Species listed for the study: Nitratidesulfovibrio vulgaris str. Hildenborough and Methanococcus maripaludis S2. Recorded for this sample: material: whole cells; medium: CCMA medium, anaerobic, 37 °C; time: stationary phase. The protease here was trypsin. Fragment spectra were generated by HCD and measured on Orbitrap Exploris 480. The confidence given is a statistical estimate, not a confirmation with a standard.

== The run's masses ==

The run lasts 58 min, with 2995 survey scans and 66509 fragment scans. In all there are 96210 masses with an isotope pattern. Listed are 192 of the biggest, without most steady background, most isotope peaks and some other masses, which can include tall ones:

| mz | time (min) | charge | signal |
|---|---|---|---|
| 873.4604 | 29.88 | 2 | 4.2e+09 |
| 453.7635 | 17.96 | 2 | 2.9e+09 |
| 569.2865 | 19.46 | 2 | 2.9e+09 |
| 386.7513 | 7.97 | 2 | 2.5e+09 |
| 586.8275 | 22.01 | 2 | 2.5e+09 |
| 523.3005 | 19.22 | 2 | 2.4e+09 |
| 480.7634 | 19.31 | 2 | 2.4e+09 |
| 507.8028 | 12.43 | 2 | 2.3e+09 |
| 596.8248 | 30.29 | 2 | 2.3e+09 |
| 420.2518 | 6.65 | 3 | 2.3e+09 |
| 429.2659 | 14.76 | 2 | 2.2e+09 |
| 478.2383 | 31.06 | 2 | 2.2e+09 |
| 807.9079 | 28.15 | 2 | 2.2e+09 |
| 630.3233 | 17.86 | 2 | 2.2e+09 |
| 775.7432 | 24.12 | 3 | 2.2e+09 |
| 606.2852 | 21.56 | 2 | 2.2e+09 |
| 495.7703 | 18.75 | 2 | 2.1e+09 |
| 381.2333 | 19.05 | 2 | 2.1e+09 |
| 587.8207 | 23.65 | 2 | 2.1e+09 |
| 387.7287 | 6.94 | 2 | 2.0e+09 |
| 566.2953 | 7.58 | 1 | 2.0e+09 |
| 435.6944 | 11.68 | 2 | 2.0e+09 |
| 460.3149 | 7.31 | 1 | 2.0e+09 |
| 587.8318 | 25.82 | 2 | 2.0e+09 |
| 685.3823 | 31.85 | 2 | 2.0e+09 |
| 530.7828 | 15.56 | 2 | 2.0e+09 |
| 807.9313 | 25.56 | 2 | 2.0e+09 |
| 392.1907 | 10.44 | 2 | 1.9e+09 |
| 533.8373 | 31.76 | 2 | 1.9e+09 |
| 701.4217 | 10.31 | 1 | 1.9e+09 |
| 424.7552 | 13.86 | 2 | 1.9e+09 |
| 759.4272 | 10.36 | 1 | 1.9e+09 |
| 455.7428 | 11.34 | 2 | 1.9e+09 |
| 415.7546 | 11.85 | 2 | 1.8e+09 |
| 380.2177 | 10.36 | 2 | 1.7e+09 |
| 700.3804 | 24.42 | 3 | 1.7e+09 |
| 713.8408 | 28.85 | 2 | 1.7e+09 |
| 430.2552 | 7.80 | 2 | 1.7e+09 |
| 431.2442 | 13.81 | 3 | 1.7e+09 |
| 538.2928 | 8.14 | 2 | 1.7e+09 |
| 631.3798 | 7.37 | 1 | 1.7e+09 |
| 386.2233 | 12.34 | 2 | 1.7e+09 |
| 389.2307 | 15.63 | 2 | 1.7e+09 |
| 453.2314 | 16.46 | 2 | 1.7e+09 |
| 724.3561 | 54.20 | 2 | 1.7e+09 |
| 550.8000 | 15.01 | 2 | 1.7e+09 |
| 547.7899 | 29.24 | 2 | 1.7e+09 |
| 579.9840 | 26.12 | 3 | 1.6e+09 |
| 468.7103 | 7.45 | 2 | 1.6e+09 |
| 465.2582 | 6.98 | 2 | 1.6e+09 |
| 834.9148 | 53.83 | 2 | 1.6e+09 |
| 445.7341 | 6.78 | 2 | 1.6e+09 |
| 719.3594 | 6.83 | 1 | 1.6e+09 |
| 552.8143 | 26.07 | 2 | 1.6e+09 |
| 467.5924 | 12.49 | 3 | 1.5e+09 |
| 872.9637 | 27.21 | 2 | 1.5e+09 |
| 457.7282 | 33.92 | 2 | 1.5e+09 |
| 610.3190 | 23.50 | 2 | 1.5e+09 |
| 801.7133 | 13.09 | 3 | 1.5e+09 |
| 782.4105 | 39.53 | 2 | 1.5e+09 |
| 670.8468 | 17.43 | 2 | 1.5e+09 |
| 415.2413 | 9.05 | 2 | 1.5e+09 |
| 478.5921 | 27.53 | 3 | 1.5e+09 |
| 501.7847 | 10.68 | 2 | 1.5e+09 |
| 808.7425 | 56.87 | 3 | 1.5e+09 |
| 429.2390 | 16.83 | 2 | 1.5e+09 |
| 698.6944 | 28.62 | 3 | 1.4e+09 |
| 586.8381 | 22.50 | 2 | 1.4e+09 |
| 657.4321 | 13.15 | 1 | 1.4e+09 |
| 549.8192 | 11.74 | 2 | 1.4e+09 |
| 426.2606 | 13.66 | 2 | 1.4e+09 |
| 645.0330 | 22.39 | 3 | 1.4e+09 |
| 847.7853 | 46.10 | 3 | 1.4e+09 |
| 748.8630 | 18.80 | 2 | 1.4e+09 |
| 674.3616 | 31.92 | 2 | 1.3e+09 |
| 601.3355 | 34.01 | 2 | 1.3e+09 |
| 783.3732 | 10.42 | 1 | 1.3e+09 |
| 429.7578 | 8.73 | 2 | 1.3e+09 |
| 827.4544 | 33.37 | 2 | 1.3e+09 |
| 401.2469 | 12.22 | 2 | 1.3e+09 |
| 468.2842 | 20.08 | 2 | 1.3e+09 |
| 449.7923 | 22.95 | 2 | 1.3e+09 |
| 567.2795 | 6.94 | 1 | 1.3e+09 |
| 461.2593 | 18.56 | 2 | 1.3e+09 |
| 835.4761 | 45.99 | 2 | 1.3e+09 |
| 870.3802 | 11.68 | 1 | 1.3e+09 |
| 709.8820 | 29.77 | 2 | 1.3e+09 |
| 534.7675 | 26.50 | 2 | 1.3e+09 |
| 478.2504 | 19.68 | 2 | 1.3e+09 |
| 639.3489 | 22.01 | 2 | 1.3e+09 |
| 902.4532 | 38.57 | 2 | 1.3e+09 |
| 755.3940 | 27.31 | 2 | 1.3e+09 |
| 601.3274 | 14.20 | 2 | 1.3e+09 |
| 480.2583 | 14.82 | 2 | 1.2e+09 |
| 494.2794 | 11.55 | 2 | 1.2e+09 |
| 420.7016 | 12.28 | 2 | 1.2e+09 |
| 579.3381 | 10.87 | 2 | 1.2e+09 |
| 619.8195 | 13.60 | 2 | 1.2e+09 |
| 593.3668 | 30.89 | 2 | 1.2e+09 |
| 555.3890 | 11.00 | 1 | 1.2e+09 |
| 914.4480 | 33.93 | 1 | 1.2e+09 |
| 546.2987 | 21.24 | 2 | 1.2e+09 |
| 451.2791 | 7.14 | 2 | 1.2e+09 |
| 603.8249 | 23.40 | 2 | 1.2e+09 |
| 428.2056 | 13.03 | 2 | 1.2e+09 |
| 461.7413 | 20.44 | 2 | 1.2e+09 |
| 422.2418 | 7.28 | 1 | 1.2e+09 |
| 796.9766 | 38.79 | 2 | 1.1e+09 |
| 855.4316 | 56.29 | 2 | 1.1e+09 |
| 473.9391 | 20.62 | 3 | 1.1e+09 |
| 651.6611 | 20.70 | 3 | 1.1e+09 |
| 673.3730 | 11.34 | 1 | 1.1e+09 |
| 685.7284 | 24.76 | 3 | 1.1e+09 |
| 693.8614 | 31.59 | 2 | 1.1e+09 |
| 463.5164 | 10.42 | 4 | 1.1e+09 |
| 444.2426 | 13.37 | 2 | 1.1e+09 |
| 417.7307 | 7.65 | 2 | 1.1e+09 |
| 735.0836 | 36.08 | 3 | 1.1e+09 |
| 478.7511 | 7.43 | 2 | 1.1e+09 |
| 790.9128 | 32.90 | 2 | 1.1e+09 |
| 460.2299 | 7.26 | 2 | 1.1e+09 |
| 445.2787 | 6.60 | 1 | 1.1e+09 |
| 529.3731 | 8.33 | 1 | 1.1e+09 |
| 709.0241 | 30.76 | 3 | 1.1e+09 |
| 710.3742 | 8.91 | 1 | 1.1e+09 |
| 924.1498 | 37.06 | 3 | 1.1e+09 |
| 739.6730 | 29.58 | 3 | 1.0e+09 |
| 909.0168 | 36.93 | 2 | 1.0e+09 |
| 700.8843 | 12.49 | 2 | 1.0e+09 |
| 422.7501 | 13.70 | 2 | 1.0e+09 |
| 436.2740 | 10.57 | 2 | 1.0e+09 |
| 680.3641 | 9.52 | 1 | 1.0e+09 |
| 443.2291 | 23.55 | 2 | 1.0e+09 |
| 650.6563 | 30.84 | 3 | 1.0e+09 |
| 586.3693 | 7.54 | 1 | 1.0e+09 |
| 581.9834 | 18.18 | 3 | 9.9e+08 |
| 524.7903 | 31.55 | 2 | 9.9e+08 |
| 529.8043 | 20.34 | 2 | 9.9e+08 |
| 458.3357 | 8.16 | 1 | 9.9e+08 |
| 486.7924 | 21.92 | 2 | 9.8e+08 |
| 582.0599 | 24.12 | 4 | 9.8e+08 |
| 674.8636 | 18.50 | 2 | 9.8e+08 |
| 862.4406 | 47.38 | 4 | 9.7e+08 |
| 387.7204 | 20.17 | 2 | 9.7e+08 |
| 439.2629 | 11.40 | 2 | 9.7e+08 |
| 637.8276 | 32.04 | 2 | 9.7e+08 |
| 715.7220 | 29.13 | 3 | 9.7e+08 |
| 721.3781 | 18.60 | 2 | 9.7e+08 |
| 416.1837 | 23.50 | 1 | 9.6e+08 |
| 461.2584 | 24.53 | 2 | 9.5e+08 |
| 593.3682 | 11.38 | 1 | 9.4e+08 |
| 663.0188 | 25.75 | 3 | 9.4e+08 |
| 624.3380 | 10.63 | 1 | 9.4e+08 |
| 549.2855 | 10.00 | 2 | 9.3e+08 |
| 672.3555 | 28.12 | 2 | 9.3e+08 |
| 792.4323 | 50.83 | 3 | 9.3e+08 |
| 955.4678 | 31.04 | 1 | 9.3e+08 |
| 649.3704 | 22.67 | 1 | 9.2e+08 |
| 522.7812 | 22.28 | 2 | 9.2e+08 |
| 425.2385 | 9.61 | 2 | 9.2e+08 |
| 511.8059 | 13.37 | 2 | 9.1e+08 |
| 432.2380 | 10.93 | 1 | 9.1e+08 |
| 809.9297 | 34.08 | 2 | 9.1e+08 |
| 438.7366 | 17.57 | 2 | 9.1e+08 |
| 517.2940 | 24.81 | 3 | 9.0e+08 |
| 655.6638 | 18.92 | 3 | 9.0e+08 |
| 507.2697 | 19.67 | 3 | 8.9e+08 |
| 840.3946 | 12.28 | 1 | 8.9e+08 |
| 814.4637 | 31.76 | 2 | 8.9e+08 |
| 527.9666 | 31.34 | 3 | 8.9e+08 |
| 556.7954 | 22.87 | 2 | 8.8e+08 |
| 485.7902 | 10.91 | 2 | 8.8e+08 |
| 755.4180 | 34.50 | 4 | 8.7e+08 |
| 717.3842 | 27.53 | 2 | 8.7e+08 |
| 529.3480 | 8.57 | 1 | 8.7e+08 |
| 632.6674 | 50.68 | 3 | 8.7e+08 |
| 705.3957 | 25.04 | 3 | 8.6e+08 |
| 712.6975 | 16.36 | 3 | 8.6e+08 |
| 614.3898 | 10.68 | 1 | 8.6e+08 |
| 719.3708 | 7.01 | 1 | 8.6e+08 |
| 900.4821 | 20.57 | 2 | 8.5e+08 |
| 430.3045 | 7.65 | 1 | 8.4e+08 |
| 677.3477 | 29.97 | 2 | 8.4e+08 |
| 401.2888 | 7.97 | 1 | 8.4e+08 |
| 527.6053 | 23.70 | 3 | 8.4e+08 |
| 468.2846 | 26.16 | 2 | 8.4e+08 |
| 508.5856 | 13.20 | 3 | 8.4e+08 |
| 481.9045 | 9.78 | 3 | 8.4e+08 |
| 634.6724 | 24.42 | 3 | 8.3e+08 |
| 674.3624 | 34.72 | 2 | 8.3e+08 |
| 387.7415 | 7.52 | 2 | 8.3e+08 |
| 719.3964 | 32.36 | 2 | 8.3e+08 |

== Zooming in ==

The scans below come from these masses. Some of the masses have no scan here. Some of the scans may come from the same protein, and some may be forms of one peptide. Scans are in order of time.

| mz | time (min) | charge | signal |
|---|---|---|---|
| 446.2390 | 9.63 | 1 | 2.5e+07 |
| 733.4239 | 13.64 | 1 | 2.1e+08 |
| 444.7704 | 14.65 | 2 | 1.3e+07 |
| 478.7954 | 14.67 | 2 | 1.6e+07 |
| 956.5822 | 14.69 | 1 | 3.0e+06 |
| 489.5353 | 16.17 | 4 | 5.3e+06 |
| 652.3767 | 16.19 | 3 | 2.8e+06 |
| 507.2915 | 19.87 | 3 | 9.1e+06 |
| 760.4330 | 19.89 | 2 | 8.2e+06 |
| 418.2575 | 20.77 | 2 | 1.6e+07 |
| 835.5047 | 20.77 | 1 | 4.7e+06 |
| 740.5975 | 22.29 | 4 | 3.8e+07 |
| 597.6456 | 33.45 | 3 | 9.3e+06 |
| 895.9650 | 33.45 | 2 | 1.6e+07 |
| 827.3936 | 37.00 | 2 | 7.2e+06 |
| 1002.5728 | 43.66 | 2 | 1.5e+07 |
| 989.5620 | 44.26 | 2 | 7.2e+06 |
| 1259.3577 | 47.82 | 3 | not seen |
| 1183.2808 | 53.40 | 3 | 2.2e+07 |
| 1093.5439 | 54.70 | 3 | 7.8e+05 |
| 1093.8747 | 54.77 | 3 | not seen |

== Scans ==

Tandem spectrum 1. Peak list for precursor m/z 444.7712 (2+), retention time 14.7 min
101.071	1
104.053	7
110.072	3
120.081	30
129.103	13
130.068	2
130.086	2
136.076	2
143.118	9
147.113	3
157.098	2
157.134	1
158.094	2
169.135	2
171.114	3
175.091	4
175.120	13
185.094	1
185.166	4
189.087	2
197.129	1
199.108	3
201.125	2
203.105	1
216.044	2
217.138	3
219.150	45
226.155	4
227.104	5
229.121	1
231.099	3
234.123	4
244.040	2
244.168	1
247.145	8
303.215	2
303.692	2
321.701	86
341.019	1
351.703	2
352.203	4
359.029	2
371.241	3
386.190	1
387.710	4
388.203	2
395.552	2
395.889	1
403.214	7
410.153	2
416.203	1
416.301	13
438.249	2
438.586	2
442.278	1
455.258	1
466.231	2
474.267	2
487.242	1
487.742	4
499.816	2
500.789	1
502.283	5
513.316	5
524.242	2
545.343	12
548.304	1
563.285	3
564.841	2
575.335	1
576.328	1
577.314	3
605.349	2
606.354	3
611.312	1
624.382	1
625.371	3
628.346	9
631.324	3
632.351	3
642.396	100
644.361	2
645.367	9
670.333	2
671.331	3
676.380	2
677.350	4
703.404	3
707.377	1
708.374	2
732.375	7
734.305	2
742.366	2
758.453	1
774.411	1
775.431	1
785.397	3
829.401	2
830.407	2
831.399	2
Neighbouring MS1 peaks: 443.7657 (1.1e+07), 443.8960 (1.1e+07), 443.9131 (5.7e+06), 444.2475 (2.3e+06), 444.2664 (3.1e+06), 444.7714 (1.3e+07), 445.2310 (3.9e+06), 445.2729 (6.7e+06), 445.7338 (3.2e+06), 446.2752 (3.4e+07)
Fragment assignments: 120.081 imm. F, 158.094 y1-NH3, 169.135 internal VP-CO, 175.120 y1, 197.129 internal VP, 199.108 internal PE-CO, 219.150 a2, 227.104 internal PE, 247.145 b2, 303.215 y2, 321.701 y5²⁺, 416.301 y3, 545.343 y4, 624.382 y5-H2O, 625.371 y5-NH3, 642.396 y5
Proposed sequence: FVPELKR
Posterior probability: 0.99
Competing matches: none
Protein: SNF2-related protein (Dvul_1144, A0A0H3A9G7, Nitratidesulfovibrio vulgaris)
Likely interfering peptide: GVTEVPMR (2+, m/z 444.74): 157.098 b2, 403.214 y3, 502.283 y4, 631.324 y5, 732.375 y6

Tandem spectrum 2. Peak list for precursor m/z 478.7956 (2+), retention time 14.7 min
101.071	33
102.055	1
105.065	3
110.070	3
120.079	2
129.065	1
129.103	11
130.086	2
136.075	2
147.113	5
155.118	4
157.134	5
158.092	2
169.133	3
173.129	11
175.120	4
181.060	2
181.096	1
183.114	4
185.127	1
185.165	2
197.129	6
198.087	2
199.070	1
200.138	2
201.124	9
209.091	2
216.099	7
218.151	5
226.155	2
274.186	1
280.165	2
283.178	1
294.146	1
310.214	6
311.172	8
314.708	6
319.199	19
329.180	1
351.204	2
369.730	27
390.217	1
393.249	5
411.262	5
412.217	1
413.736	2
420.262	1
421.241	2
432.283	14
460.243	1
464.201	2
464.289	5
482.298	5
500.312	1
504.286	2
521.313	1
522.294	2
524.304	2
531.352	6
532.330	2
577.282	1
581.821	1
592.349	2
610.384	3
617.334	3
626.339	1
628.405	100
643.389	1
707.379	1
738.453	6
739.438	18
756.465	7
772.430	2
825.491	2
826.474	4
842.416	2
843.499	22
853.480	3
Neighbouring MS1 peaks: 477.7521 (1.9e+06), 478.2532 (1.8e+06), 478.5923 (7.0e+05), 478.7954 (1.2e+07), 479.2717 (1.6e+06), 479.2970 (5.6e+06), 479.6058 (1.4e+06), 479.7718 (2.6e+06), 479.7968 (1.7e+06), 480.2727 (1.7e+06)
Fragment assignments: 101.071 imm. Q, 129.103 y1-H2O, 130.086 y1-NH3, 147.113 y1, 169.133 internal PV-CO, 173.129 a2, 183.114 b2-H2O, 197.129 internal PV, 198.087 internal SQ-H2O, 201.124 b2, 216.099 internal SQ, 218.151 y2, 310.214 internal PVI, 311.172 b3-H2O, 314.708 y6²⁺, 319.199 y3, 329.180 b3, 369.730 y7-H2O²⁺, 411.262 internal PVIT, 412.217 internal SQPV, 413.736 y8-NH3²⁺, 432.283 y4, 482.298 internal PVITA, 531.352 y5, 628.405 y6, 738.453 y7-H2O, 739.438 b7, 756.465 y7, 825.491 y8-H2O, 826.474 y8-NH3, 843.499 y8
Proposed sequence: LSQPVITAK
Posterior probability: 0.99
Competing matches: none
Protein: SNF2-related protein (Dvul_1144, A0A0H3A9G7, Nitratidesulfovibrio vulgaris)

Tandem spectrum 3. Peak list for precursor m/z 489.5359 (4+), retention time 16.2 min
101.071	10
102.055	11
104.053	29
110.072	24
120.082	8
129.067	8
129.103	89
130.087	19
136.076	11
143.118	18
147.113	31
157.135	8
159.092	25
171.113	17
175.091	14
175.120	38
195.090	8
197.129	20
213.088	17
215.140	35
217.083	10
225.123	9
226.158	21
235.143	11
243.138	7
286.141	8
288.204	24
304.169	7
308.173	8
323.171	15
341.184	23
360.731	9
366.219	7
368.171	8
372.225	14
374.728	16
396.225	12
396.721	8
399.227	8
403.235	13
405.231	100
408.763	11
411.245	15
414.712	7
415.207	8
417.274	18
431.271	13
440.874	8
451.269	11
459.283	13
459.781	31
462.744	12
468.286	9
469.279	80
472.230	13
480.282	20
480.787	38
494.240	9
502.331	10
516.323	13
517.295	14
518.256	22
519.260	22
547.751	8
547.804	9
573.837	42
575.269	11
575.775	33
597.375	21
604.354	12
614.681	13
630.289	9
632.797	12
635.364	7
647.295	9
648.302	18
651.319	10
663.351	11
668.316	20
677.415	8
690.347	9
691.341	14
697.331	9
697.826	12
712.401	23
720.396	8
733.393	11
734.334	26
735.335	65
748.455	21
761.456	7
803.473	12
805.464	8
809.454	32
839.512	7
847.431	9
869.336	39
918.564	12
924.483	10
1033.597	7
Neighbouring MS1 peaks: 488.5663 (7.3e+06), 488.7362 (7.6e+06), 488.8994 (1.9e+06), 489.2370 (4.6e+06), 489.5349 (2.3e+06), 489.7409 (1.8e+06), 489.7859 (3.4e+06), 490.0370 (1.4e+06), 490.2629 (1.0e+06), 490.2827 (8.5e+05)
Fragment assignments: 101.071 imm. Q, 110.072 imm. H, 129.103 y1-H2O, 130.087 y1-NH3, 143.118 a2, 147.113 y1, 171.113 b2, 235.143 y4²⁺, 286.141 internal GLD, 308.173 b3, 323.171 internal PPQ, 341.184 internal PDK, 366.219 b7-NH3²⁺, 372.225 y3, 374.728 b7²⁺, 396.225 y7-H2O²⁺, 396.721 y7-NH3²⁺, 399.227 internal LGLD, 405.231 y7²⁺, 431.271 b8²⁺, 451.269 b9-NH3²⁺, 459.781 b9²⁺, 462.744 y8²⁺, 469.279 y4, 516.323 b10²⁺, 573.837 b11²⁺, 597.375 y5, 614.681 y17³⁺, 663.351 internal PDKPPQ, 677.415 b6, 712.401 y6, 748.455 b7, 809.454 y7, 918.564 b9, 924.483 y8
Proposed sequence: LGHKLQALGLDPDKPPQK
Posterior probability: 0.99
Competing matches: none
Protein: SNF2-related protein (Dvul_1144, A0A0H3A9G7, Nitratidesulfovibrio vulgaris)

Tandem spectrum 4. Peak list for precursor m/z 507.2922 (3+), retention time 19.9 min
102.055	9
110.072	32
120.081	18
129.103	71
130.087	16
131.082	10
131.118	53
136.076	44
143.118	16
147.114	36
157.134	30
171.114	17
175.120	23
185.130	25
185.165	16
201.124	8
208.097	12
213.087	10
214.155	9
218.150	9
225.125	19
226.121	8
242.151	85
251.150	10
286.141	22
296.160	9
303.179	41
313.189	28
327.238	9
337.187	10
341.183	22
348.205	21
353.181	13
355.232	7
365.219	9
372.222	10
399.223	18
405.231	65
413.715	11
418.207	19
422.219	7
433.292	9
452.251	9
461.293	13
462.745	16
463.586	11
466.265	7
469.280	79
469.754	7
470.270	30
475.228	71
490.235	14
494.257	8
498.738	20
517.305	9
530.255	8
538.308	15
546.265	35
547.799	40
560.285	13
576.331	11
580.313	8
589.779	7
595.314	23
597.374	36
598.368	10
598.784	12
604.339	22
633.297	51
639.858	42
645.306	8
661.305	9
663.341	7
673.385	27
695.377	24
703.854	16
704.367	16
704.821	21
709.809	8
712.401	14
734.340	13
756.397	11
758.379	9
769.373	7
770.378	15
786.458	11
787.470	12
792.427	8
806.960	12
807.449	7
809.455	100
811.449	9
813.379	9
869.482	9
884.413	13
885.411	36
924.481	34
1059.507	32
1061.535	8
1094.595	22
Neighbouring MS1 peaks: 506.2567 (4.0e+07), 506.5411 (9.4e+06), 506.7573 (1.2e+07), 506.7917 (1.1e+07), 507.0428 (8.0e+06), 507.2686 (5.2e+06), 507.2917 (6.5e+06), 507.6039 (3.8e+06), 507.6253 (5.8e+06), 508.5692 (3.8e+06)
Against scan 3, this peptide measures about 435.26 Da lighter. Shared peaks include that scan's y3, y4, y5, y6, y7, y7²⁺, y8 and y8²⁺. Moved by the same mass: scan 3's b6 to 242.151 (b2 here), b7 to 313.189 (b3 here).
Fragment assignments: 129.103 y1-H2O, 130.087 y1-NH3, 147.114 y1, 214.155 a2, 225.125 b2-NH3, 242.151 b2, 286.141 internal GLD, 296.160 b3-NH3, 313.189 b3, 341.183 internal PDK, 355.232 internal ALGL, 372.222 y3, 399.223 internal LGLD, 405.231 y7²⁺, 452.251 y4-NH3, 462.745 y8²⁺, 466.265 b5-NH3, 469.280 y4, 547.799 y10²⁺, 597.374 y5, 604.339 y11²⁺, 639.858 y12²⁺, 695.377 y6-NH3, 712.401 y6, 792.427 y7-NH3, 809.455 y7, 924.481 y8, 1094.595 y10
Proposed sequence: LQALGLDPDKPPQK
Posterior probability: 0.99
Competing matches: none
Protein: SNF2-related protein (Dvul_1144, A0A0H3A9G7, Nitratidesulfovibrio vulgaris)
Likely interfering peptide: IPLHPDLTSAGDAGR (3+, m/z 507.27): 175.120 y1, 303.179 y3, 418.207 y4, 475.228 y5, 546.265 y6, 633.297 y7, 786.458 b7, 1059.507 y11

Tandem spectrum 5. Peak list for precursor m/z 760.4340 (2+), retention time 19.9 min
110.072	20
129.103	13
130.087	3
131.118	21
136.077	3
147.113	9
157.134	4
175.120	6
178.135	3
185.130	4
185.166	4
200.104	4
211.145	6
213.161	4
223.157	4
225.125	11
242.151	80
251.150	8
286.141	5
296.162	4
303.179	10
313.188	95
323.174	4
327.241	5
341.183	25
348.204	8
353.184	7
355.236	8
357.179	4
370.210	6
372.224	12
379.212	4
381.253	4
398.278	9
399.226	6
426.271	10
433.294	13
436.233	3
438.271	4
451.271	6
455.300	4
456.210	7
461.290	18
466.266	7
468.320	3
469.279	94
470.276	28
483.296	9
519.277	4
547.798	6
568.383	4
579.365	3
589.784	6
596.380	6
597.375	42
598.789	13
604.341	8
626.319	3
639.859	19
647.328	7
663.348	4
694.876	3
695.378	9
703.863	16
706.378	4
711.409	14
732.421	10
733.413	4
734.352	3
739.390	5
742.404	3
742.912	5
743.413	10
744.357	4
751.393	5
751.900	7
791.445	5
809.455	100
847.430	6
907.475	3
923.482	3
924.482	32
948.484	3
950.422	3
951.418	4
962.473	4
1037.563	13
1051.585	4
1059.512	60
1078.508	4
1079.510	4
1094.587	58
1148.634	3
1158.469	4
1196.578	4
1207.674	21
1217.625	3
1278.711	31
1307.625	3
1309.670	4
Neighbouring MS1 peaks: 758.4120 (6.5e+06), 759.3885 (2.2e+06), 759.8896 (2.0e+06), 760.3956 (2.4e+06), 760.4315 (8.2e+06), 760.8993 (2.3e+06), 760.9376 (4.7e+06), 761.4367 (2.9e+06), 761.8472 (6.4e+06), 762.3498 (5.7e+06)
The same neutral mass as scan 4, at another charge and at about the same time. Shared peaks include that scan's y4, y5, y7, y8, y10, y10²⁺, y11²⁺ and y12²⁺.
Fragment assignments: 129.103 y1-H2O, 130.087 y1-NH3, 147.113 y1, 157.134 internal AL-CO, 185.130 internal AL, 200.104 internal QA, 225.125 b2-NH3, 242.151 b2, 286.141 internal GLD, 296.162 b3-NH3, 313.188 b3, 323.174 internal PPQ, 341.183 internal PDK, 355.236 internal ALGL, 370.210 internal QALG, 372.224 y3, 398.278 a4, 399.226 internal LGLD, 426.271 b4, 451.271 y4-H2O, 455.300 a5, 456.210 internal DPDK, 466.266 b5-NH3, 469.279 y4, 483.296 b5, 547.798 y10²⁺, 568.383 a6, 596.380 b6, 597.375 y5, 604.341 y11²⁺, 639.859 y12²⁺, 663.348 internal PDKPPQ, 695.378 y6-NH3, 711.409 b7, 809.455 y7, 923.482 b9, 924.482 y8, 1037.563 y9, 1051.585 b10, 1094.587 y10, 1148.634 b11, 1207.674 y11, 1278.711 y12
Proposed sequence: LQALGLDPDKPPQK
Posterior probability: 0.99
Competing matches: none
Protein: SNF2-related protein (Dvul_1144, A0A0H3A9G7, Nitratidesulfovibrio vulgaris)
Likely interfering peptide: IPLHPDLTSAGDAGR (2+, m/z 760.40): 175.120 y1, 211.145 b2, 303.179 y3, 461.290 b4, 847.430 y9, 1059.512 y11, 1196.578 y12, 1217.625 b12

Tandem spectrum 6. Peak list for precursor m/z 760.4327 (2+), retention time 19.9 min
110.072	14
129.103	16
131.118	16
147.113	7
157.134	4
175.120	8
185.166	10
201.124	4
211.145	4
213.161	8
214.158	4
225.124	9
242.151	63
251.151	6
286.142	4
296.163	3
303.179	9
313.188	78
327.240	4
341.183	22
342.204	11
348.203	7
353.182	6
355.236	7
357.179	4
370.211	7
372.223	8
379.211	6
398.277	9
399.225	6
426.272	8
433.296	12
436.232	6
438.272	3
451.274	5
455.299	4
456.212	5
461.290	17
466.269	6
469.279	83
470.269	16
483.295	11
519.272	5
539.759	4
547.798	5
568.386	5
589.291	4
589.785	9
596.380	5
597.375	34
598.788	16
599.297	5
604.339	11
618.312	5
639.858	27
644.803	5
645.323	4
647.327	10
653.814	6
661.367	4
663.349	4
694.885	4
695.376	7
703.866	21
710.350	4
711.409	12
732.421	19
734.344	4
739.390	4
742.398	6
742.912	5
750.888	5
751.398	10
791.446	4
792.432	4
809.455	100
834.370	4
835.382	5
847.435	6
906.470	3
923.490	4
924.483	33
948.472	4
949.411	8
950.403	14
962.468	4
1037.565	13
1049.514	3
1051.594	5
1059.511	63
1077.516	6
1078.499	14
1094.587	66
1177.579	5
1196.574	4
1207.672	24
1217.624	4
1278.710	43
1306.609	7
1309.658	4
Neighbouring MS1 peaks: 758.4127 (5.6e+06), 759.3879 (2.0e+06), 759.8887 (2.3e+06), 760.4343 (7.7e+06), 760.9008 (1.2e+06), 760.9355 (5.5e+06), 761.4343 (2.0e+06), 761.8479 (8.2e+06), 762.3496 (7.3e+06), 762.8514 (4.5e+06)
The same precursor as scan 5 and at about the same time. The peaks in common include scan 5's y8, y9, y10, y10²⁺, y11, y11²⁺, y12 and y12²⁺.
Fragment assignments: 129.103 y1-H2O, 147.113 y1, 214.158 a2, 225.124 b2-NH3, 242.151 b2, 286.142 internal GLD, 296.163 b3-NH3, 313.188 b3, 341.183 internal PDK, 355.236 internal ALGL, 370.211 internal QALG, 372.223 y3, 398.277 a4, 399.225 internal LGLD, 426.272 b4, 455.299 a5, 456.212 internal DPDK, 466.269 b5-NH3, 469.279 y4, 483.295 b5, 547.798 y10²⁺, 568.386 a6, 596.380 b6, 597.375 y5, 604.339 y11²⁺, 639.858 y12²⁺, 663.349 internal PDKPPQ, 694.885 y13-H2O²⁺, 695.376 y6-NH3, 711.409 b7, 791.446 y7-H2O, 792.432 y7-NH3, 809.455 y7, 923.490 b9, 924.483 y8, 1037.565 y9, 1094.587 y10, 1207.672 y11, 1278.710 y12
Proposed sequence: LQALGLDPDKPPQK
Posterior probability: 0.99
Competing matches: none
Protein: SNF2-related protein (Dvul_1144, A0A0H3A9G7, Nitratidesulfovibrio vulgaris)
Likely interfering peptide: IPLHPDLTSAGDAGR (2+, m/z 760.40): 175.120 y1, 211.145 b2, 303.179 y3, 461.290 b4, 734.344 y8, 847.435 y9, 1059.511 y11, 1196.574 y12, 1217.624 b12, 1309.658 y13

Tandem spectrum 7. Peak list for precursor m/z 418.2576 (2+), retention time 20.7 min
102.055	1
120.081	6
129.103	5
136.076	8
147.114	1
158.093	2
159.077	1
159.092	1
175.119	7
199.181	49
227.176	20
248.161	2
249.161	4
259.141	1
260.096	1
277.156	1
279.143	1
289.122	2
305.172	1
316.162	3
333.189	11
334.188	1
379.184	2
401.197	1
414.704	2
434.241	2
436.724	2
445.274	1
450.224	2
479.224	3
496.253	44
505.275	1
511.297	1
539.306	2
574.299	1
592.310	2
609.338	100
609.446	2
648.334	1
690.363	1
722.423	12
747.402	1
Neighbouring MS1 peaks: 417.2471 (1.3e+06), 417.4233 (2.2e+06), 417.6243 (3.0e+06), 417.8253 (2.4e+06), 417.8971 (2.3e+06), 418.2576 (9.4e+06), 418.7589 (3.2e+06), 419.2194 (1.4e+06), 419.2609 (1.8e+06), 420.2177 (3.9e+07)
Fragment assignments: 136.076 imm. Y, 158.093 y1-NH3, 159.077 internal GT, 175.119 y1, 199.181 a2, 227.176 b2, 249.161 internal IY-CO, 259.141 y2-NH3, 277.156 internal IY, 305.172 y5²⁺, 316.162 y3-NH3, 333.189 y3, 479.224 y4-NH3, 496.253 y4, 592.310 y5-NH3, 609.338 y5, 722.423 y6
Proposed sequence: LIIYGTR
Posterior probability: 0.99
Competing matches: none
Protein: SNF2-related protein (Dvul_1144, A0A0H3A9G7, Nitratidesulfovibrio vulgaris)

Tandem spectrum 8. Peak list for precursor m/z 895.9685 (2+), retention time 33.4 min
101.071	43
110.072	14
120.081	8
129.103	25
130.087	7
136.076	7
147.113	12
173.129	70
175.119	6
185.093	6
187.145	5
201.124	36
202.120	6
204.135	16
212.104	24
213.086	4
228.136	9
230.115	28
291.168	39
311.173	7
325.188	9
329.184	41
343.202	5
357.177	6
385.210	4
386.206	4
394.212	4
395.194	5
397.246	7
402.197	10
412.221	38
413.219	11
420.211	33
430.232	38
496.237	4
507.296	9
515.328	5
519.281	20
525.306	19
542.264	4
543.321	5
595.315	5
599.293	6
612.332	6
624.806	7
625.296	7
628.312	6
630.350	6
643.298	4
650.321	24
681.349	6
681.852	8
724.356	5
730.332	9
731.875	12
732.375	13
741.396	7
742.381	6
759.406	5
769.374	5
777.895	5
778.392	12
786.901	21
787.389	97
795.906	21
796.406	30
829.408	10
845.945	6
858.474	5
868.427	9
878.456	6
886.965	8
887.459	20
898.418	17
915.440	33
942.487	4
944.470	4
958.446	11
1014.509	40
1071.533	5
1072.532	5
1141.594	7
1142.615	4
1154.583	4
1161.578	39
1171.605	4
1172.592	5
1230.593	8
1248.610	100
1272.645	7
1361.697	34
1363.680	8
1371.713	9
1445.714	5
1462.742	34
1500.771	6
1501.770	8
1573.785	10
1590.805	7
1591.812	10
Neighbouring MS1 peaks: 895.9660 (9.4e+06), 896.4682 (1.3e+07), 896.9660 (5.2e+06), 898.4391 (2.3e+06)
Fragment assignments: 101.071 imm. Q, 110.072 imm. H, 120.081 imm. F, 129.103 y1-H2O, 130.087 y1-NH3, 147.113 y1, 173.129 a2, 201.124 b2, 202.120 internal QT-CO, 204.135 y2, 212.104 internal QT-H2O, 228.136 internal VQ, 230.115 internal QT, 291.168 y3, 311.173 b3-H2O, 325.188 internal QTL-H2O, 329.184 b3, 343.202 internal QTL, 402.197 y4-H2O, 412.221 b4-H2O, 420.211 y4, 430.232 b4, 496.237 internal VQHM, 519.281 y5, 525.306 b5-H2O, 543.321 b5, 612.332 b6-H2O, 624.806 y11²⁺, 628.312 b11-NH3²⁺, 630.350 b6, 650.321 y6, 681.349 y12²⁺, 681.852 y12²⁺ iso1, 731.875 y13²⁺, 732.375 y13²⁺ iso1, 759.406 b7-H2O, 769.374 y7-H2O, 786.901 y14-H2O²⁺, 795.906 y14²⁺, 796.406 y14²⁺ iso1, 858.474 b8-H2O, 886.965 p-H2O²⁺, 898.418 y8-NH3, 915.440 y8, 1014.509 y9, 1161.578 y10, 1230.593 y11-H2O, 1248.610 y11, 1272.645 b11, 1361.697 y12, 1371.713 b12, 1445.714 y13-NH3, 1462.742 y13, 1500.771 b13, 1501.770 b13 iso1, 1573.785 y14-NH3, 1590.805 y14, 1591.812 y14 iso1
Proposed sequence: TVQTLSFVQHMVESGK
Posterior probability: 0.99
Competing matches: none
Protein: SNF2-related protein (Dvul_1144, A0A0H3A9G7, Nitratidesulfovibrio vulgaris)

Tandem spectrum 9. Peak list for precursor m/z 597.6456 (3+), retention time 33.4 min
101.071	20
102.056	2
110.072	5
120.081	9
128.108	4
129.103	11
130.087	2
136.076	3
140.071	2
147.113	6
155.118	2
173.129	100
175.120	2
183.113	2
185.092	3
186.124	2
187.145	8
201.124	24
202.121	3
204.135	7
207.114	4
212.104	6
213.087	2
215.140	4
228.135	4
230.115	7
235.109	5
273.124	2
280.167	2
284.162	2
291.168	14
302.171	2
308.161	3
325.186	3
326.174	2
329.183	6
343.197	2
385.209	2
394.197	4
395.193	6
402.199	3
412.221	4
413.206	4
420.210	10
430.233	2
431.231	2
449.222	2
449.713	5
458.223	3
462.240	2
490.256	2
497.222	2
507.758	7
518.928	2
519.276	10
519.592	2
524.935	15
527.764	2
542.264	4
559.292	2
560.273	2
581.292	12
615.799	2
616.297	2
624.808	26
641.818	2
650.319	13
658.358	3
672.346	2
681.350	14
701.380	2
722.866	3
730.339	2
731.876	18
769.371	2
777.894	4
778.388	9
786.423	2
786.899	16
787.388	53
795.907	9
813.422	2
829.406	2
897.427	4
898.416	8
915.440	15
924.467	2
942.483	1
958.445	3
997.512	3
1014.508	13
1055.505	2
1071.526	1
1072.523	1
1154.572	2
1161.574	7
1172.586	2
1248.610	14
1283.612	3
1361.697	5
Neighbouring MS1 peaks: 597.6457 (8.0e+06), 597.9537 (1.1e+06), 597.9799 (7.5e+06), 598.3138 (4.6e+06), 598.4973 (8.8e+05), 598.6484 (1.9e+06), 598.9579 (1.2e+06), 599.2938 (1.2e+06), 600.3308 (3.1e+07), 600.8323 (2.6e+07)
Same neutral mass as scan 8, in a different charge state and at about the same time. Recurring here: that scan's y9, y10, y11, y11²⁺, y12, y12²⁺, y13²⁺ and y14²⁺.
Fragment assignments: 101.071 imm. Q, 102.056 imm. E, 110.072 imm. H, 120.081 imm. F, 129.103 y1-H2O, 130.087 y1-NH3, 147.113 y1, 173.129 a2, 183.113 b2-H2O, 186.124 y2-H2O, 187.145 internal TL-CO, 201.124 b2, 202.121 internal QT-CO, 204.135 y2, 207.114 internal SF-CO, 212.104 internal QT-H2O, 215.140 internal TL, 228.135 internal VQ, 230.115 internal QT, 235.109 internal SF, 284.162 internal TLS-H2O, 291.168 y3, 302.171 internal TLS, 325.186 internal QTL-H2O, 329.183 b3, 343.197 internal QTL, 394.197 y7²⁺, 402.199 y4-H2O, 412.221 b4-H2O, 413.206 b4-NH3, 420.210 y4, 430.233 b4, 449.222 y8-H2O²⁺, 449.713 y8-NH3²⁺, 458.223 y8²⁺, 462.240 internal SFVQ, 497.222 internal HMVE, 507.758 y9²⁺, 519.276 y5, 581.292 y10²⁺, 615.799 y11-H2O²⁺, 616.297 y11-NH3²⁺, 624.808 y11²⁺, 650.319 y6, 672.346 y12-H2O²⁺, 681.350 y12²⁺, 722.866 y13-H2O²⁺, 731.876 y13²⁺, 769.371 y7-H2O, 786.899 y14-H2O²⁺, 795.907 y14²⁺, 897.427 y8-H2O, 898.416 y8-NH3, 915.440 y8, 1014.508 y9, 1161.574 y10, 1248.610 y11, 1361.697 y12
Proposed sequence: TVQTLSFVQHMVESGK
Posterior probability: 0.99
Competing matches: none
Protein: SNF2-related protein (Dvul_1144, A0A0H3A9G7, Nitratidesulfovibrio vulgaris)

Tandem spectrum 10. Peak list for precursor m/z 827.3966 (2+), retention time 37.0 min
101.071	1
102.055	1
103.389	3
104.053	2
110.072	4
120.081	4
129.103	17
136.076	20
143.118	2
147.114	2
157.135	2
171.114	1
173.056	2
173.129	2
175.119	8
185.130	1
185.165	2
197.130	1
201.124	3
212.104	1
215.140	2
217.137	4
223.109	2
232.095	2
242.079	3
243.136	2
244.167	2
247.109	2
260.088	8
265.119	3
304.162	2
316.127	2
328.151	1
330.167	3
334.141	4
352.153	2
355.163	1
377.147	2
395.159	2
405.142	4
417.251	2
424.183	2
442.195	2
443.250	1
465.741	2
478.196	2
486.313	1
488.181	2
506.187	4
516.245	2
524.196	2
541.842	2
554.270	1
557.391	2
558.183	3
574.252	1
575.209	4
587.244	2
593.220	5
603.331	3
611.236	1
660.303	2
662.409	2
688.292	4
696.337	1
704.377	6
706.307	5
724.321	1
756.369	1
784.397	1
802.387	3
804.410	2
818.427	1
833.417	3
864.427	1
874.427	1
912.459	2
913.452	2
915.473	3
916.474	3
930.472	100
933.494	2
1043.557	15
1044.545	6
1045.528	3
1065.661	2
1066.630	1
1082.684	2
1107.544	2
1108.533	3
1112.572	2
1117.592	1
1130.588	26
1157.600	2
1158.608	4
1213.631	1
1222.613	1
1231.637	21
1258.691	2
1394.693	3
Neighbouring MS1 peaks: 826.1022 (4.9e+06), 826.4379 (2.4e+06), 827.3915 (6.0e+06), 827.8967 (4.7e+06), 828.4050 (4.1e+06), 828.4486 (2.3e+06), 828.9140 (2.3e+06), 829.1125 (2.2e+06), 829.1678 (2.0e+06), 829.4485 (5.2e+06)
Fragment assignments: 102.055 imm. E, 136.076 imm. Y, 173.056 b2, 173.129 internal SL-CO, 175.119 y1, 201.124 internal SL, 215.140 internal LE-CO, 232.095 a3, 242.079 b3-H2O, 243.136 internal LE, 247.109 internal YT-H2O, 260.088 b3, 265.119 internal YT, 304.162 y2, 328.151 internal PET, 334.141 internal SYT-H2O, 352.153 internal SYT, 405.142 b4-H2O, 417.251 y3, 465.741 y7²⁺, 506.187 b5-H2O, 524.196 b5, 593.220 b6-H2O, 603.331 y4, 611.236 b6, 704.377 y5, 706.307 b7-H2O, 724.321 b7, 833.417 y6, 912.459 y7-H2O, 913.452 y7-NH3, 930.472 y7, 1043.557 y8, 1112.572 y9-H2O, 1130.588 y9, 1213.631 y10-H2O, 1231.637 y10, 1394.693 y11
Proposed sequence: DGSYTSLPETWLER
Posterior probability: 0.99
Competing matches: none
Protein: SNF2-related protein (Dvul_1144, A0A0H3A9G7, Nitratidesulfovibrio vulgaris)

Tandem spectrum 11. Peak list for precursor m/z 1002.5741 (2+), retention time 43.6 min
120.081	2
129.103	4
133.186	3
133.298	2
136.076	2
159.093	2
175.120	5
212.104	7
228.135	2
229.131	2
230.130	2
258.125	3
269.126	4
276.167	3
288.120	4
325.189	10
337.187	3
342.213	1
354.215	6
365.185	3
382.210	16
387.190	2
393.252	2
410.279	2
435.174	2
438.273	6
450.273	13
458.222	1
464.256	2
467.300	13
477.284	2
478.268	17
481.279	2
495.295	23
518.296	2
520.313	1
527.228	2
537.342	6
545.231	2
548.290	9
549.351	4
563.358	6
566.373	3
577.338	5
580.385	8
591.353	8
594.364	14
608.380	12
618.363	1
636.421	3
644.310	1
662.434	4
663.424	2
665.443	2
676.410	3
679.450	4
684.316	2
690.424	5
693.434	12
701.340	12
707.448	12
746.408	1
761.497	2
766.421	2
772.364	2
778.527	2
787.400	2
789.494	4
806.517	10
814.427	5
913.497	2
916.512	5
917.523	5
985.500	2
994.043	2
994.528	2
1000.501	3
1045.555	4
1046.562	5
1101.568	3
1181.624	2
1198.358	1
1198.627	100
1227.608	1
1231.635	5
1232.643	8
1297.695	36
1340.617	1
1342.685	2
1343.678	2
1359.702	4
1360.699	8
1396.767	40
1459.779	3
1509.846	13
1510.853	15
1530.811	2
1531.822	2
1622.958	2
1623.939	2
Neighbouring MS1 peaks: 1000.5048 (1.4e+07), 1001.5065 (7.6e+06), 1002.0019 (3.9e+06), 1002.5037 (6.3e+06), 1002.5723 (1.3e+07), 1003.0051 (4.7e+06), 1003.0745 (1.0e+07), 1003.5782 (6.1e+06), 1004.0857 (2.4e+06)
Fragment assignments: 159.093 imm. W, 175.120 y1, 212.104 internal PN, 228.135 internal NL, 269.126 internal GPN, 325.189 internal PNL, 354.215 a4, 365.185 b4-NH3, 382.210 b4, 438.273 internal PNLI, 467.300 a5, 477.284 b5-H2O, 478.268 b5-NH3, 495.295 b5, 527.228 internal PNWE, 537.342 internal PNLIV, 580.385 a6, 591.353 b6-NH3, 608.380 b6, 679.450 a7, 684.316 y5-NH3, 690.424 b7-NH3, 701.340 y5, 707.448 b7, 778.527 a8, 789.494 b8-NH3, 806.517 b8, 814.427 y6, 913.497 y7, 917.523 y16²⁺, 1101.568 y9, 1198.627 y10, 1297.695 y11, 1396.767 y12, 1509.846 y13, 1510.853 y13 iso1
Proposed sequence: IGPNLIVVPTSVLPNWER
Posterior probability: 0.99
Competing matches: none
Protein: SNF2-related protein (Dvul_1144, A0A0H3A9G7, Nitratidesulfovibrio vulgaris)
Likely interfering peptide: AWSEAVQWEGLEVLETR (2+, m/z 1002.00): 258.125 b2, 276.167 y2, 518.296 y4, 644.310 b6, 746.408 y6, 772.364 b7, 916.512 y8, 1045.555 y9, 1231.635 y10, 1359.702 y11

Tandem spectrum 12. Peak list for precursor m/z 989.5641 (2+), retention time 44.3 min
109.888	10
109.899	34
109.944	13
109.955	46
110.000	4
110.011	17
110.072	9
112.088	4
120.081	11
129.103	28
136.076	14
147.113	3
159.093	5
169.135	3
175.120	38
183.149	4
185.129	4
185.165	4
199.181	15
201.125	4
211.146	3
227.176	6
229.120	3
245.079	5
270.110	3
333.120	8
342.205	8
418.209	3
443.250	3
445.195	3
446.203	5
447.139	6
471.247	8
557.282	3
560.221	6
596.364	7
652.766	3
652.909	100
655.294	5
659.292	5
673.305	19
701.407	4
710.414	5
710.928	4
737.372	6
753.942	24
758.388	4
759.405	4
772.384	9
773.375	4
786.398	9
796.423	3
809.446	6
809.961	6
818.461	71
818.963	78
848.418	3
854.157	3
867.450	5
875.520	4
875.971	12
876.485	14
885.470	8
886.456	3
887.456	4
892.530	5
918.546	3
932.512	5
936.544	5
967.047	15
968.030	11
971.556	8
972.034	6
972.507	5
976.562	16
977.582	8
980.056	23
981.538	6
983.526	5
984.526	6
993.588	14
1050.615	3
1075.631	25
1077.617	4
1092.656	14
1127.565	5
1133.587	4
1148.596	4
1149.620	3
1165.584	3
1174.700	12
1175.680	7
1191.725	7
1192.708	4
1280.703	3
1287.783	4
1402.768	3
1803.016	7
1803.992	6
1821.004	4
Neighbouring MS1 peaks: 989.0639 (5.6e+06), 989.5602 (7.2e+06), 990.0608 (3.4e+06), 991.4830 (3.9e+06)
Fragment assignments: 112.088 imm. R-NH3, 136.076 imm. Y, 175.120 y1, 185.129 internal AL, 199.181 a2, 201.125 internal VT, 227.176 b2, 229.120 internal ID, 245.079 internal DE, 342.205 b3, 443.250 a4, 445.195 internal IDES, 447.139 internal DESD, 471.247 b4, 596.364 y10²⁺, 652.909 y11²⁺, 655.294 b6-H2O, 673.305 b6, 701.407 y12-H2O²⁺, 710.414 y12²⁺, 753.942 y13²⁺, 786.398 b7, 809.446 y14-H2O²⁺, 818.461 y14²⁺, 818.963 y14²⁺ iso1, 867.450 b8-H2O, 875.520 y7-NH3, 875.971 y15²⁺, 885.470 b8, 892.530 y7, 932.512 y16²⁺, 976.562 y8-NH3, 980.056 p-H2O²⁺, 984.526 b9, 993.588 y8, 1075.631 y9-NH3, 1092.656 y9, 1174.700 y10-NH3, 1191.725 y10, 1287.783 y11-NH3, 1803.016 b16
Proposed sequence: LIDESDLVVTTYALLRR with an M+1 precursor
Posterior probability: 0.99
Competing matches: none
Protein: SNF2-related protein (Dvul_1144, A0A0H3A9G7, Nitratidesulfovibrio vulgaris)

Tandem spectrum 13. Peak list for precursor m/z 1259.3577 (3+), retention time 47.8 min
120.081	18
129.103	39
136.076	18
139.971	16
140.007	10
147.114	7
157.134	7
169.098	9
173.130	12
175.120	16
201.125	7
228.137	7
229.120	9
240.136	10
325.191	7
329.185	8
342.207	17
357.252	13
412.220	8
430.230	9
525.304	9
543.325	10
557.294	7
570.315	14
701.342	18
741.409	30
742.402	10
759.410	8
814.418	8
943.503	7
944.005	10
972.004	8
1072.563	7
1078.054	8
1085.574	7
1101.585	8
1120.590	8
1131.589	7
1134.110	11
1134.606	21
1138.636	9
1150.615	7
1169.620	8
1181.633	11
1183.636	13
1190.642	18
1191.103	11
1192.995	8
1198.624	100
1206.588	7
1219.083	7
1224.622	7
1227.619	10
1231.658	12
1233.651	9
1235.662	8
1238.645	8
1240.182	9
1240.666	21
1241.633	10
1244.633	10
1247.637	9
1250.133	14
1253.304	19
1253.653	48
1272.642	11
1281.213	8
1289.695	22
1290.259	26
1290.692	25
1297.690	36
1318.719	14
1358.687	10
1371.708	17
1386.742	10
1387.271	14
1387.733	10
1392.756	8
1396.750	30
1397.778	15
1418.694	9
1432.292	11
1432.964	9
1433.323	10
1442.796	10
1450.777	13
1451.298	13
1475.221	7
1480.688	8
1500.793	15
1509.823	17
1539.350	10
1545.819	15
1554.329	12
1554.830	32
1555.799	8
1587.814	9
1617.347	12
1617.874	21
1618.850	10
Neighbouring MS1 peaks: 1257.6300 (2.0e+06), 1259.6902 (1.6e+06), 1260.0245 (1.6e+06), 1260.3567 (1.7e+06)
Compared with scan 11, the neutral mass is about 1771.92 Da heavier. The peaks in common include scan 11's y1, y5, y6, y9, y10, y11, y12 and y13.
Fragment assignments: 120.081 imm. F, 173.130 a2, 175.120 y1, 201.125 b2, 228.137 internal VQ, 229.120 internal VE, 329.185 b3, 412.220 b4-H2O, 430.230 b4, 525.304 b5-H2O, 701.342 y5, 759.410 b7-H2O, 814.418 y6, 943.503 b17²⁺, 944.005 b17²⁺ iso1, 972.004 b18²⁺, 1101.585 y9, 1134.110 b21²⁺, 1134.606 b21²⁺ iso1, 1138.636 y21²⁺, 1181.633 b22-H2O²⁺, 1190.642 b22²⁺, 1198.624 y10, 1231.658 b23-NH3²⁺, 1240.182 b23²⁺, 1253.653 p-NH3³⁺, 1272.642 b11, 1281.213 b24-NH3²⁺, 1289.695 b24²⁺, 1297.690 y11, 1371.708 b12, 1386.742 y25²⁺, 1396.750 y12, 1432.292 b27²⁺, 1450.777 y26²⁺, 1509.823 y13, 1587.814 b14, 1617.347 y29²⁺
Proposed sequence: TVQTLSFVQHMVESGKIGPNLIVVPTSVLPNWER
Posterior probability: 0.99
Competing matches: none
Protein: SNF2-related protein (Dvul_1144, A0A0H3A9G7, Nitratidesulfovibrio vulgaris)

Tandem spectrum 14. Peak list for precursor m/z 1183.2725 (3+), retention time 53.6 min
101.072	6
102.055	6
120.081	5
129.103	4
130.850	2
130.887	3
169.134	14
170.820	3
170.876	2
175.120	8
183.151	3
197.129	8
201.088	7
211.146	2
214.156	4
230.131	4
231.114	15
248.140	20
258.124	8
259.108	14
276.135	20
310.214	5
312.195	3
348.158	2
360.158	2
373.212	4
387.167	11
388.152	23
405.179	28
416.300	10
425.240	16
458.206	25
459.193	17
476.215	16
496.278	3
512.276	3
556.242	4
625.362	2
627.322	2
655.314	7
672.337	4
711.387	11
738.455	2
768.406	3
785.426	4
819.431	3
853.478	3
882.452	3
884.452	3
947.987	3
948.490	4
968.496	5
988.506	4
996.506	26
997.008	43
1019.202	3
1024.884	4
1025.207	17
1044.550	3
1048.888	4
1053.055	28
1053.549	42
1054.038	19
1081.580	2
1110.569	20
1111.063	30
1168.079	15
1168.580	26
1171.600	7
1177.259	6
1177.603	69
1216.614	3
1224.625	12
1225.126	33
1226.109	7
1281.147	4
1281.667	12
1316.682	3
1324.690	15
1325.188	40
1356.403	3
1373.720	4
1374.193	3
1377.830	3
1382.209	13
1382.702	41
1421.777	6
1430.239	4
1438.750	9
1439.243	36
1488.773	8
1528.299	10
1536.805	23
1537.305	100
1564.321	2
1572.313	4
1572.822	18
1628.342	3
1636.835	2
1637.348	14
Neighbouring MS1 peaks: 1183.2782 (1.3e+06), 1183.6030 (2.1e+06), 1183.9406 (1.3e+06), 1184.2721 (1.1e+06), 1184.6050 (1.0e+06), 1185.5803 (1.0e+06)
Fragment assignments: 101.072 a1, 102.055 imm. E, 120.081 imm. F, 169.134 internal PV-CO, 175.120 y1, 183.151 internal LP-CO, 197.129 internal PV, 201.088 internal EA, 211.146 internal LP, 248.140 a2, 258.124 b2-H2O, 259.108 b2-NH3, 276.135 b2, 310.214 internal PVL, 348.158 internal FEA, 387.167 b3-H2O, 388.152 b3-NH3, 405.179 b3, 416.300 y3, 425.240 internal PVLD, 458.206 b4-H2O, 459.193 b4-NH3, 476.215 b4, 512.276 internal PVLDS, 556.242 b5-NH3, 625.362 internal PVLDSL, 655.314 b6-NH3, 672.337 b6, 711.387 y11²⁺, 768.406 b7-NH3, 785.426 b7, 819.431 y13²⁺, 882.452 b8-H2O, 947.987 y16²⁺, 948.490 y16²⁺ iso1, 996.506 y17²⁺, 997.008 y17²⁺ iso1, 1044.550 y18-NH3²⁺, 1053.055 y18²⁺, 1053.549 y18²⁺ iso1, 1110.569 y19²⁺, 1111.063 y19²⁺ iso1, 1168.079 y20²⁺, 1168.580 y20²⁺ iso1, 1177.259 p-H2O³⁺, 1177.603 p-NH3³⁺, 1224.625 y21²⁺, 1225.126 y21²⁺ iso1, 1281.147 y22²⁺, 1324.690 y23²⁺, 1325.188 y23²⁺ iso1, 1382.209 y24²⁺, 1382.702 y24²⁺ iso1, 1421.777 y11, 1430.239 y25-NH3²⁺, 1438.750 y25²⁺, 1528.299 y27-NH3²⁺, 1536.805 y12, 1572.313 y28²⁺, 1628.342 y29-NH3²⁺, 1636.835 y29²⁺
Proposed sequence: QFEAPVLDSLLDDLPGAETDSFWNSLRDKIR
Posterior probability: 0.99
Competing matches: none
Protein: SNF2-related protein (Dvul_1144, A0A0H3A9G7, Nitratidesulfovibrio vulgaris)

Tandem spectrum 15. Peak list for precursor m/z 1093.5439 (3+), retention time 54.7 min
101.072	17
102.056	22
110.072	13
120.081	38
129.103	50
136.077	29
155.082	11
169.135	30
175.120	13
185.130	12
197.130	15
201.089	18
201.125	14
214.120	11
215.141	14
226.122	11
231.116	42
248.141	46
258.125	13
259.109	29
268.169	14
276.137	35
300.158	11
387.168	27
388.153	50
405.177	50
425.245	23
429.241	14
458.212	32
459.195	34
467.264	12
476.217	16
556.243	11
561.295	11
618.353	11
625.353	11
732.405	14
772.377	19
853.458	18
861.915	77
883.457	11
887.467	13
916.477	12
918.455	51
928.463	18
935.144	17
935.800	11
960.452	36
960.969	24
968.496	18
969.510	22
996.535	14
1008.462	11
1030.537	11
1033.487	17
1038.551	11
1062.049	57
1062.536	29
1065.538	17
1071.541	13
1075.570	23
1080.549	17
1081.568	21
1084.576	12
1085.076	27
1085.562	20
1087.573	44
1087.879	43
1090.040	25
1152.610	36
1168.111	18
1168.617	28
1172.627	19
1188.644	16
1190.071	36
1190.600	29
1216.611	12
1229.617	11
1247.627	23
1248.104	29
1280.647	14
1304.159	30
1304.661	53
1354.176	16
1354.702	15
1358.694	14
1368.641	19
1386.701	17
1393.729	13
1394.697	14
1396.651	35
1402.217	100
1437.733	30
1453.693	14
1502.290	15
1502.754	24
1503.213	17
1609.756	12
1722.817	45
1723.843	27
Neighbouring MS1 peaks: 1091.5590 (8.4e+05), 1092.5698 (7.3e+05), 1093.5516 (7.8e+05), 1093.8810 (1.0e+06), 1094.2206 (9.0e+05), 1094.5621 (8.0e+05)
Relative to scan 14, the neutral mass is about 269.19 Da lighter. Shared peaks include that scan's b2, b3 and b4. Moved by the same mass, divided by the ion's charge: scan 14's y17²⁺ to 861.915 (y15²⁺ here), y18²⁺ to 918.455 (y16²⁺ here), y20²⁺ to 1033.487 (y18²⁺ here), y21²⁺ to 1090.040 (y19²⁺ here), y23²⁺ to 1190.071 (y21²⁺ here).
Fragment assignments: 101.072 a1, 102.056 imm. E, 120.081 imm. F, 129.103 y1-H2O, 226.122 internal PGA, 248.141 a2, 258.125 b2-H2O, 259.109 b2-NH3, 268.169 internal APV, 276.137 b2, 387.168 b3-H2O, 388.153 b3-NH3, 405.177 b3, 425.245 internal PVLD, 458.212 b4-H2O, 459.195 b4-NH3, 476.217 b4, 556.243 b5-NH3, 618.353 y5, 732.405 y6, 861.915 y15²⁺, 918.455 y16²⁺, 1033.487 y18²⁺, 1065.538 y8, 1087.879 p-NH3³⁺, 1090.040 y19²⁺, 1190.071 y21²⁺, 1304.159 y23²⁺, 1304.661 y23²⁺ iso1, 1368.641 y11, 1402.217 y25²⁺, 1437.733 y26²⁺, 1722.817 y15
Proposed sequence: QFEAPVLDSLLDDLPGAETDSFWNSLRDK
Posterior probability: 0.90
Competing matches: none
Protein: SNF2-related protein (Dvul_1144, A0A0H3A9G7, Nitratidesulfovibrio vulgaris)

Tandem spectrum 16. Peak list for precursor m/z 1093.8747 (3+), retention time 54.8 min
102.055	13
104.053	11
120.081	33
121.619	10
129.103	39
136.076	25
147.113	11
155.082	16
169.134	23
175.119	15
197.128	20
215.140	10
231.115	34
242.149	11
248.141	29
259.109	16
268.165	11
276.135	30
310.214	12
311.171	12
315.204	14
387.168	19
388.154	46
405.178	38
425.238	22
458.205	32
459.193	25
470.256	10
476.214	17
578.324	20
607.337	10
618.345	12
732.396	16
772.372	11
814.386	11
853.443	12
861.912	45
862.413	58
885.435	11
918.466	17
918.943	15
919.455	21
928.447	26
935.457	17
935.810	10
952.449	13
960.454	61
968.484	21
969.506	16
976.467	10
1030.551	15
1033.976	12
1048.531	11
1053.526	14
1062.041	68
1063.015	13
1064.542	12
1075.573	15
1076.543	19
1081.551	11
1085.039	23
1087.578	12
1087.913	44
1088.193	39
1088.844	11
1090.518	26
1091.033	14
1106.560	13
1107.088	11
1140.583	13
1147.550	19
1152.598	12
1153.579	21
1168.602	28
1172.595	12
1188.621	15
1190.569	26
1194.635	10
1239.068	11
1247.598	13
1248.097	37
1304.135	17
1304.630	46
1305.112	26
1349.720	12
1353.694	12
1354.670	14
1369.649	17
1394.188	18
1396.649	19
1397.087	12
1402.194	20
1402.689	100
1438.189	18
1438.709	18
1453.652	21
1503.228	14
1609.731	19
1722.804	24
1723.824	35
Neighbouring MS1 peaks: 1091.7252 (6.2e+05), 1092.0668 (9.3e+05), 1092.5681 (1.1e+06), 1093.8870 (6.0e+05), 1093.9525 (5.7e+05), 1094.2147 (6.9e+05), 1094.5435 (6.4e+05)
Fragment assignments: 102.055 imm. E, 120.081 imm. F, 129.103 y1-H2O, 147.113 y1, 155.082 internal PG, 169.134 internal PV-CO, 197.128 internal PV, 248.141 a2, 259.109 b2-NH3, 268.165 internal APV, 276.135 b2, 310.214 internal PVL, 387.168 b3-H2O, 388.154 b3-NH3, 405.178 b3, 425.238 internal PVLD, 458.205 b4-H2O, 459.193 b4-NH3, 476.214 b4, 618.345 y5, 862.413 y15²⁺, 918.943 y16²⁺, 919.455 y7, 976.467 y17²⁺, 1033.976 y18²⁺, 1048.531 y8-H2O, 1088.193 p-NH3³⁺, 1090.518 y19²⁺, 1153.579 y9, 1190.569 y21²⁺, 1239.068 y22-H2O²⁺, 1248.097 y22²⁺, 1304.630 y23²⁺, 1369.649 y11, 1394.188 y25-NH3²⁺, 1402.689 y25²⁺, 1438.189 y26²⁺, 1609.731 y14-NH3, 1723.824 y15
Proposed sequence: QFEAPVLDSLLDDLPGAETDSFWN[Deamidated]SLRDK
Posterior probability: 0.50
Competing matches: none
Protein: SNF2-related protein (Dvul_1144, A0A0H3A9G7, Nitratidesulfovibrio vulgaris), if the peptide is right

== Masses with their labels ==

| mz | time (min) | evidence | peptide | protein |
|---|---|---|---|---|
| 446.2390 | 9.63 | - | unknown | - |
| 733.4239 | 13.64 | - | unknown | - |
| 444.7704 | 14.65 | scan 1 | FVPELKR | SNF2-related protein (A0A0H3A9G7) |
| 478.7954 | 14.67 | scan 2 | LSQPVITAK | SNF2-related protein (A0A0H3A9G7) |
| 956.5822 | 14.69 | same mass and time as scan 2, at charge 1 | LSQPVITAK | SNF2-related protein (A0A0H3A9G7) |
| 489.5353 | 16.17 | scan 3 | LGHKLQALGLDPDKPPQK | SNF2-related protein (A0A0H3A9G7) |
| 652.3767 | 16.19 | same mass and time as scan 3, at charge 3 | LGHKLQALGLDPDKPPQK | SNF2-related protein (A0A0H3A9G7) |
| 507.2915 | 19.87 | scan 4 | LQALGLDPDKPPQK | SNF2-related protein (A0A0H3A9G7) |
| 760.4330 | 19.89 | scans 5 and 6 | LQALGLDPDKPPQK | SNF2-related protein (A0A0H3A9G7) |
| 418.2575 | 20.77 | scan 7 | LIIYGTR | SNF2-related protein (A0A0H3A9G7) |
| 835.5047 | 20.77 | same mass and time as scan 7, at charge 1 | LIIYGTR | SNF2-related protein (A0A0H3A9G7) |
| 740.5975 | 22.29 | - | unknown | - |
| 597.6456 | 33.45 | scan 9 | TVQTLSFVQHMVESGK | SNF2-related protein (A0A0H3A9G7) |
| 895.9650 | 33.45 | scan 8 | TVQTLSFVQHMVESGK | SNF2-related protein (A0A0H3A9G7) |
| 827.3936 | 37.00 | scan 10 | DGSYTSLPETWLER | SNF2-related protein (A0A0H3A9G7) |
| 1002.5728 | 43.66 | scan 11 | IGPNLIVVPTSVLPNWER | SNF2-related protein (A0A0H3A9G7) |
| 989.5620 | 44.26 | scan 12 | LIDESDLVVTTYALLRR with an M+1 precursor | SNF2-related protein (A0A0H3A9G7) |
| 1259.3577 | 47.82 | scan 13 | TVQTLSFVQHMVESGKIGPNLIVVPTSVLPNWER | SNF2-related protein (A0A0H3A9G7) |
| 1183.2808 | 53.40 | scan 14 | QFEAPVLDSLLDDLPGAETDSFWNSLRDKIR | SNF2-related protein (A0A0H3A9G7) |
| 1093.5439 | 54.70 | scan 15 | QFEAPVLDSLLDDLPGAETDSFWNSLRDK | SNF2-related protein (A0A0H3A9G7) |
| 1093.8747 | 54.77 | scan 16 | QFEAPVLDSLLDDLPGAETDSFWN[Deamidated]SLRDK (only a guess) | SNF2-related protein (A0A0H3A9G7), if the peptide is right |

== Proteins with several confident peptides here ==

- Scans 1, 2, 3, 4, 5, 6, 7, 8, 9, 10, 11, 12, 13, 14 and 15: 12 peptides of SNF2-related protein (Dvul_1144, A0A0H3A9G7, Nitratidesulfovibrio vulgaris). These scans cover residues 475-483, 526-557, 561-591, 641-674, 679-692 and 699-715 of its 1071 residues. Scan 16 may belong here too.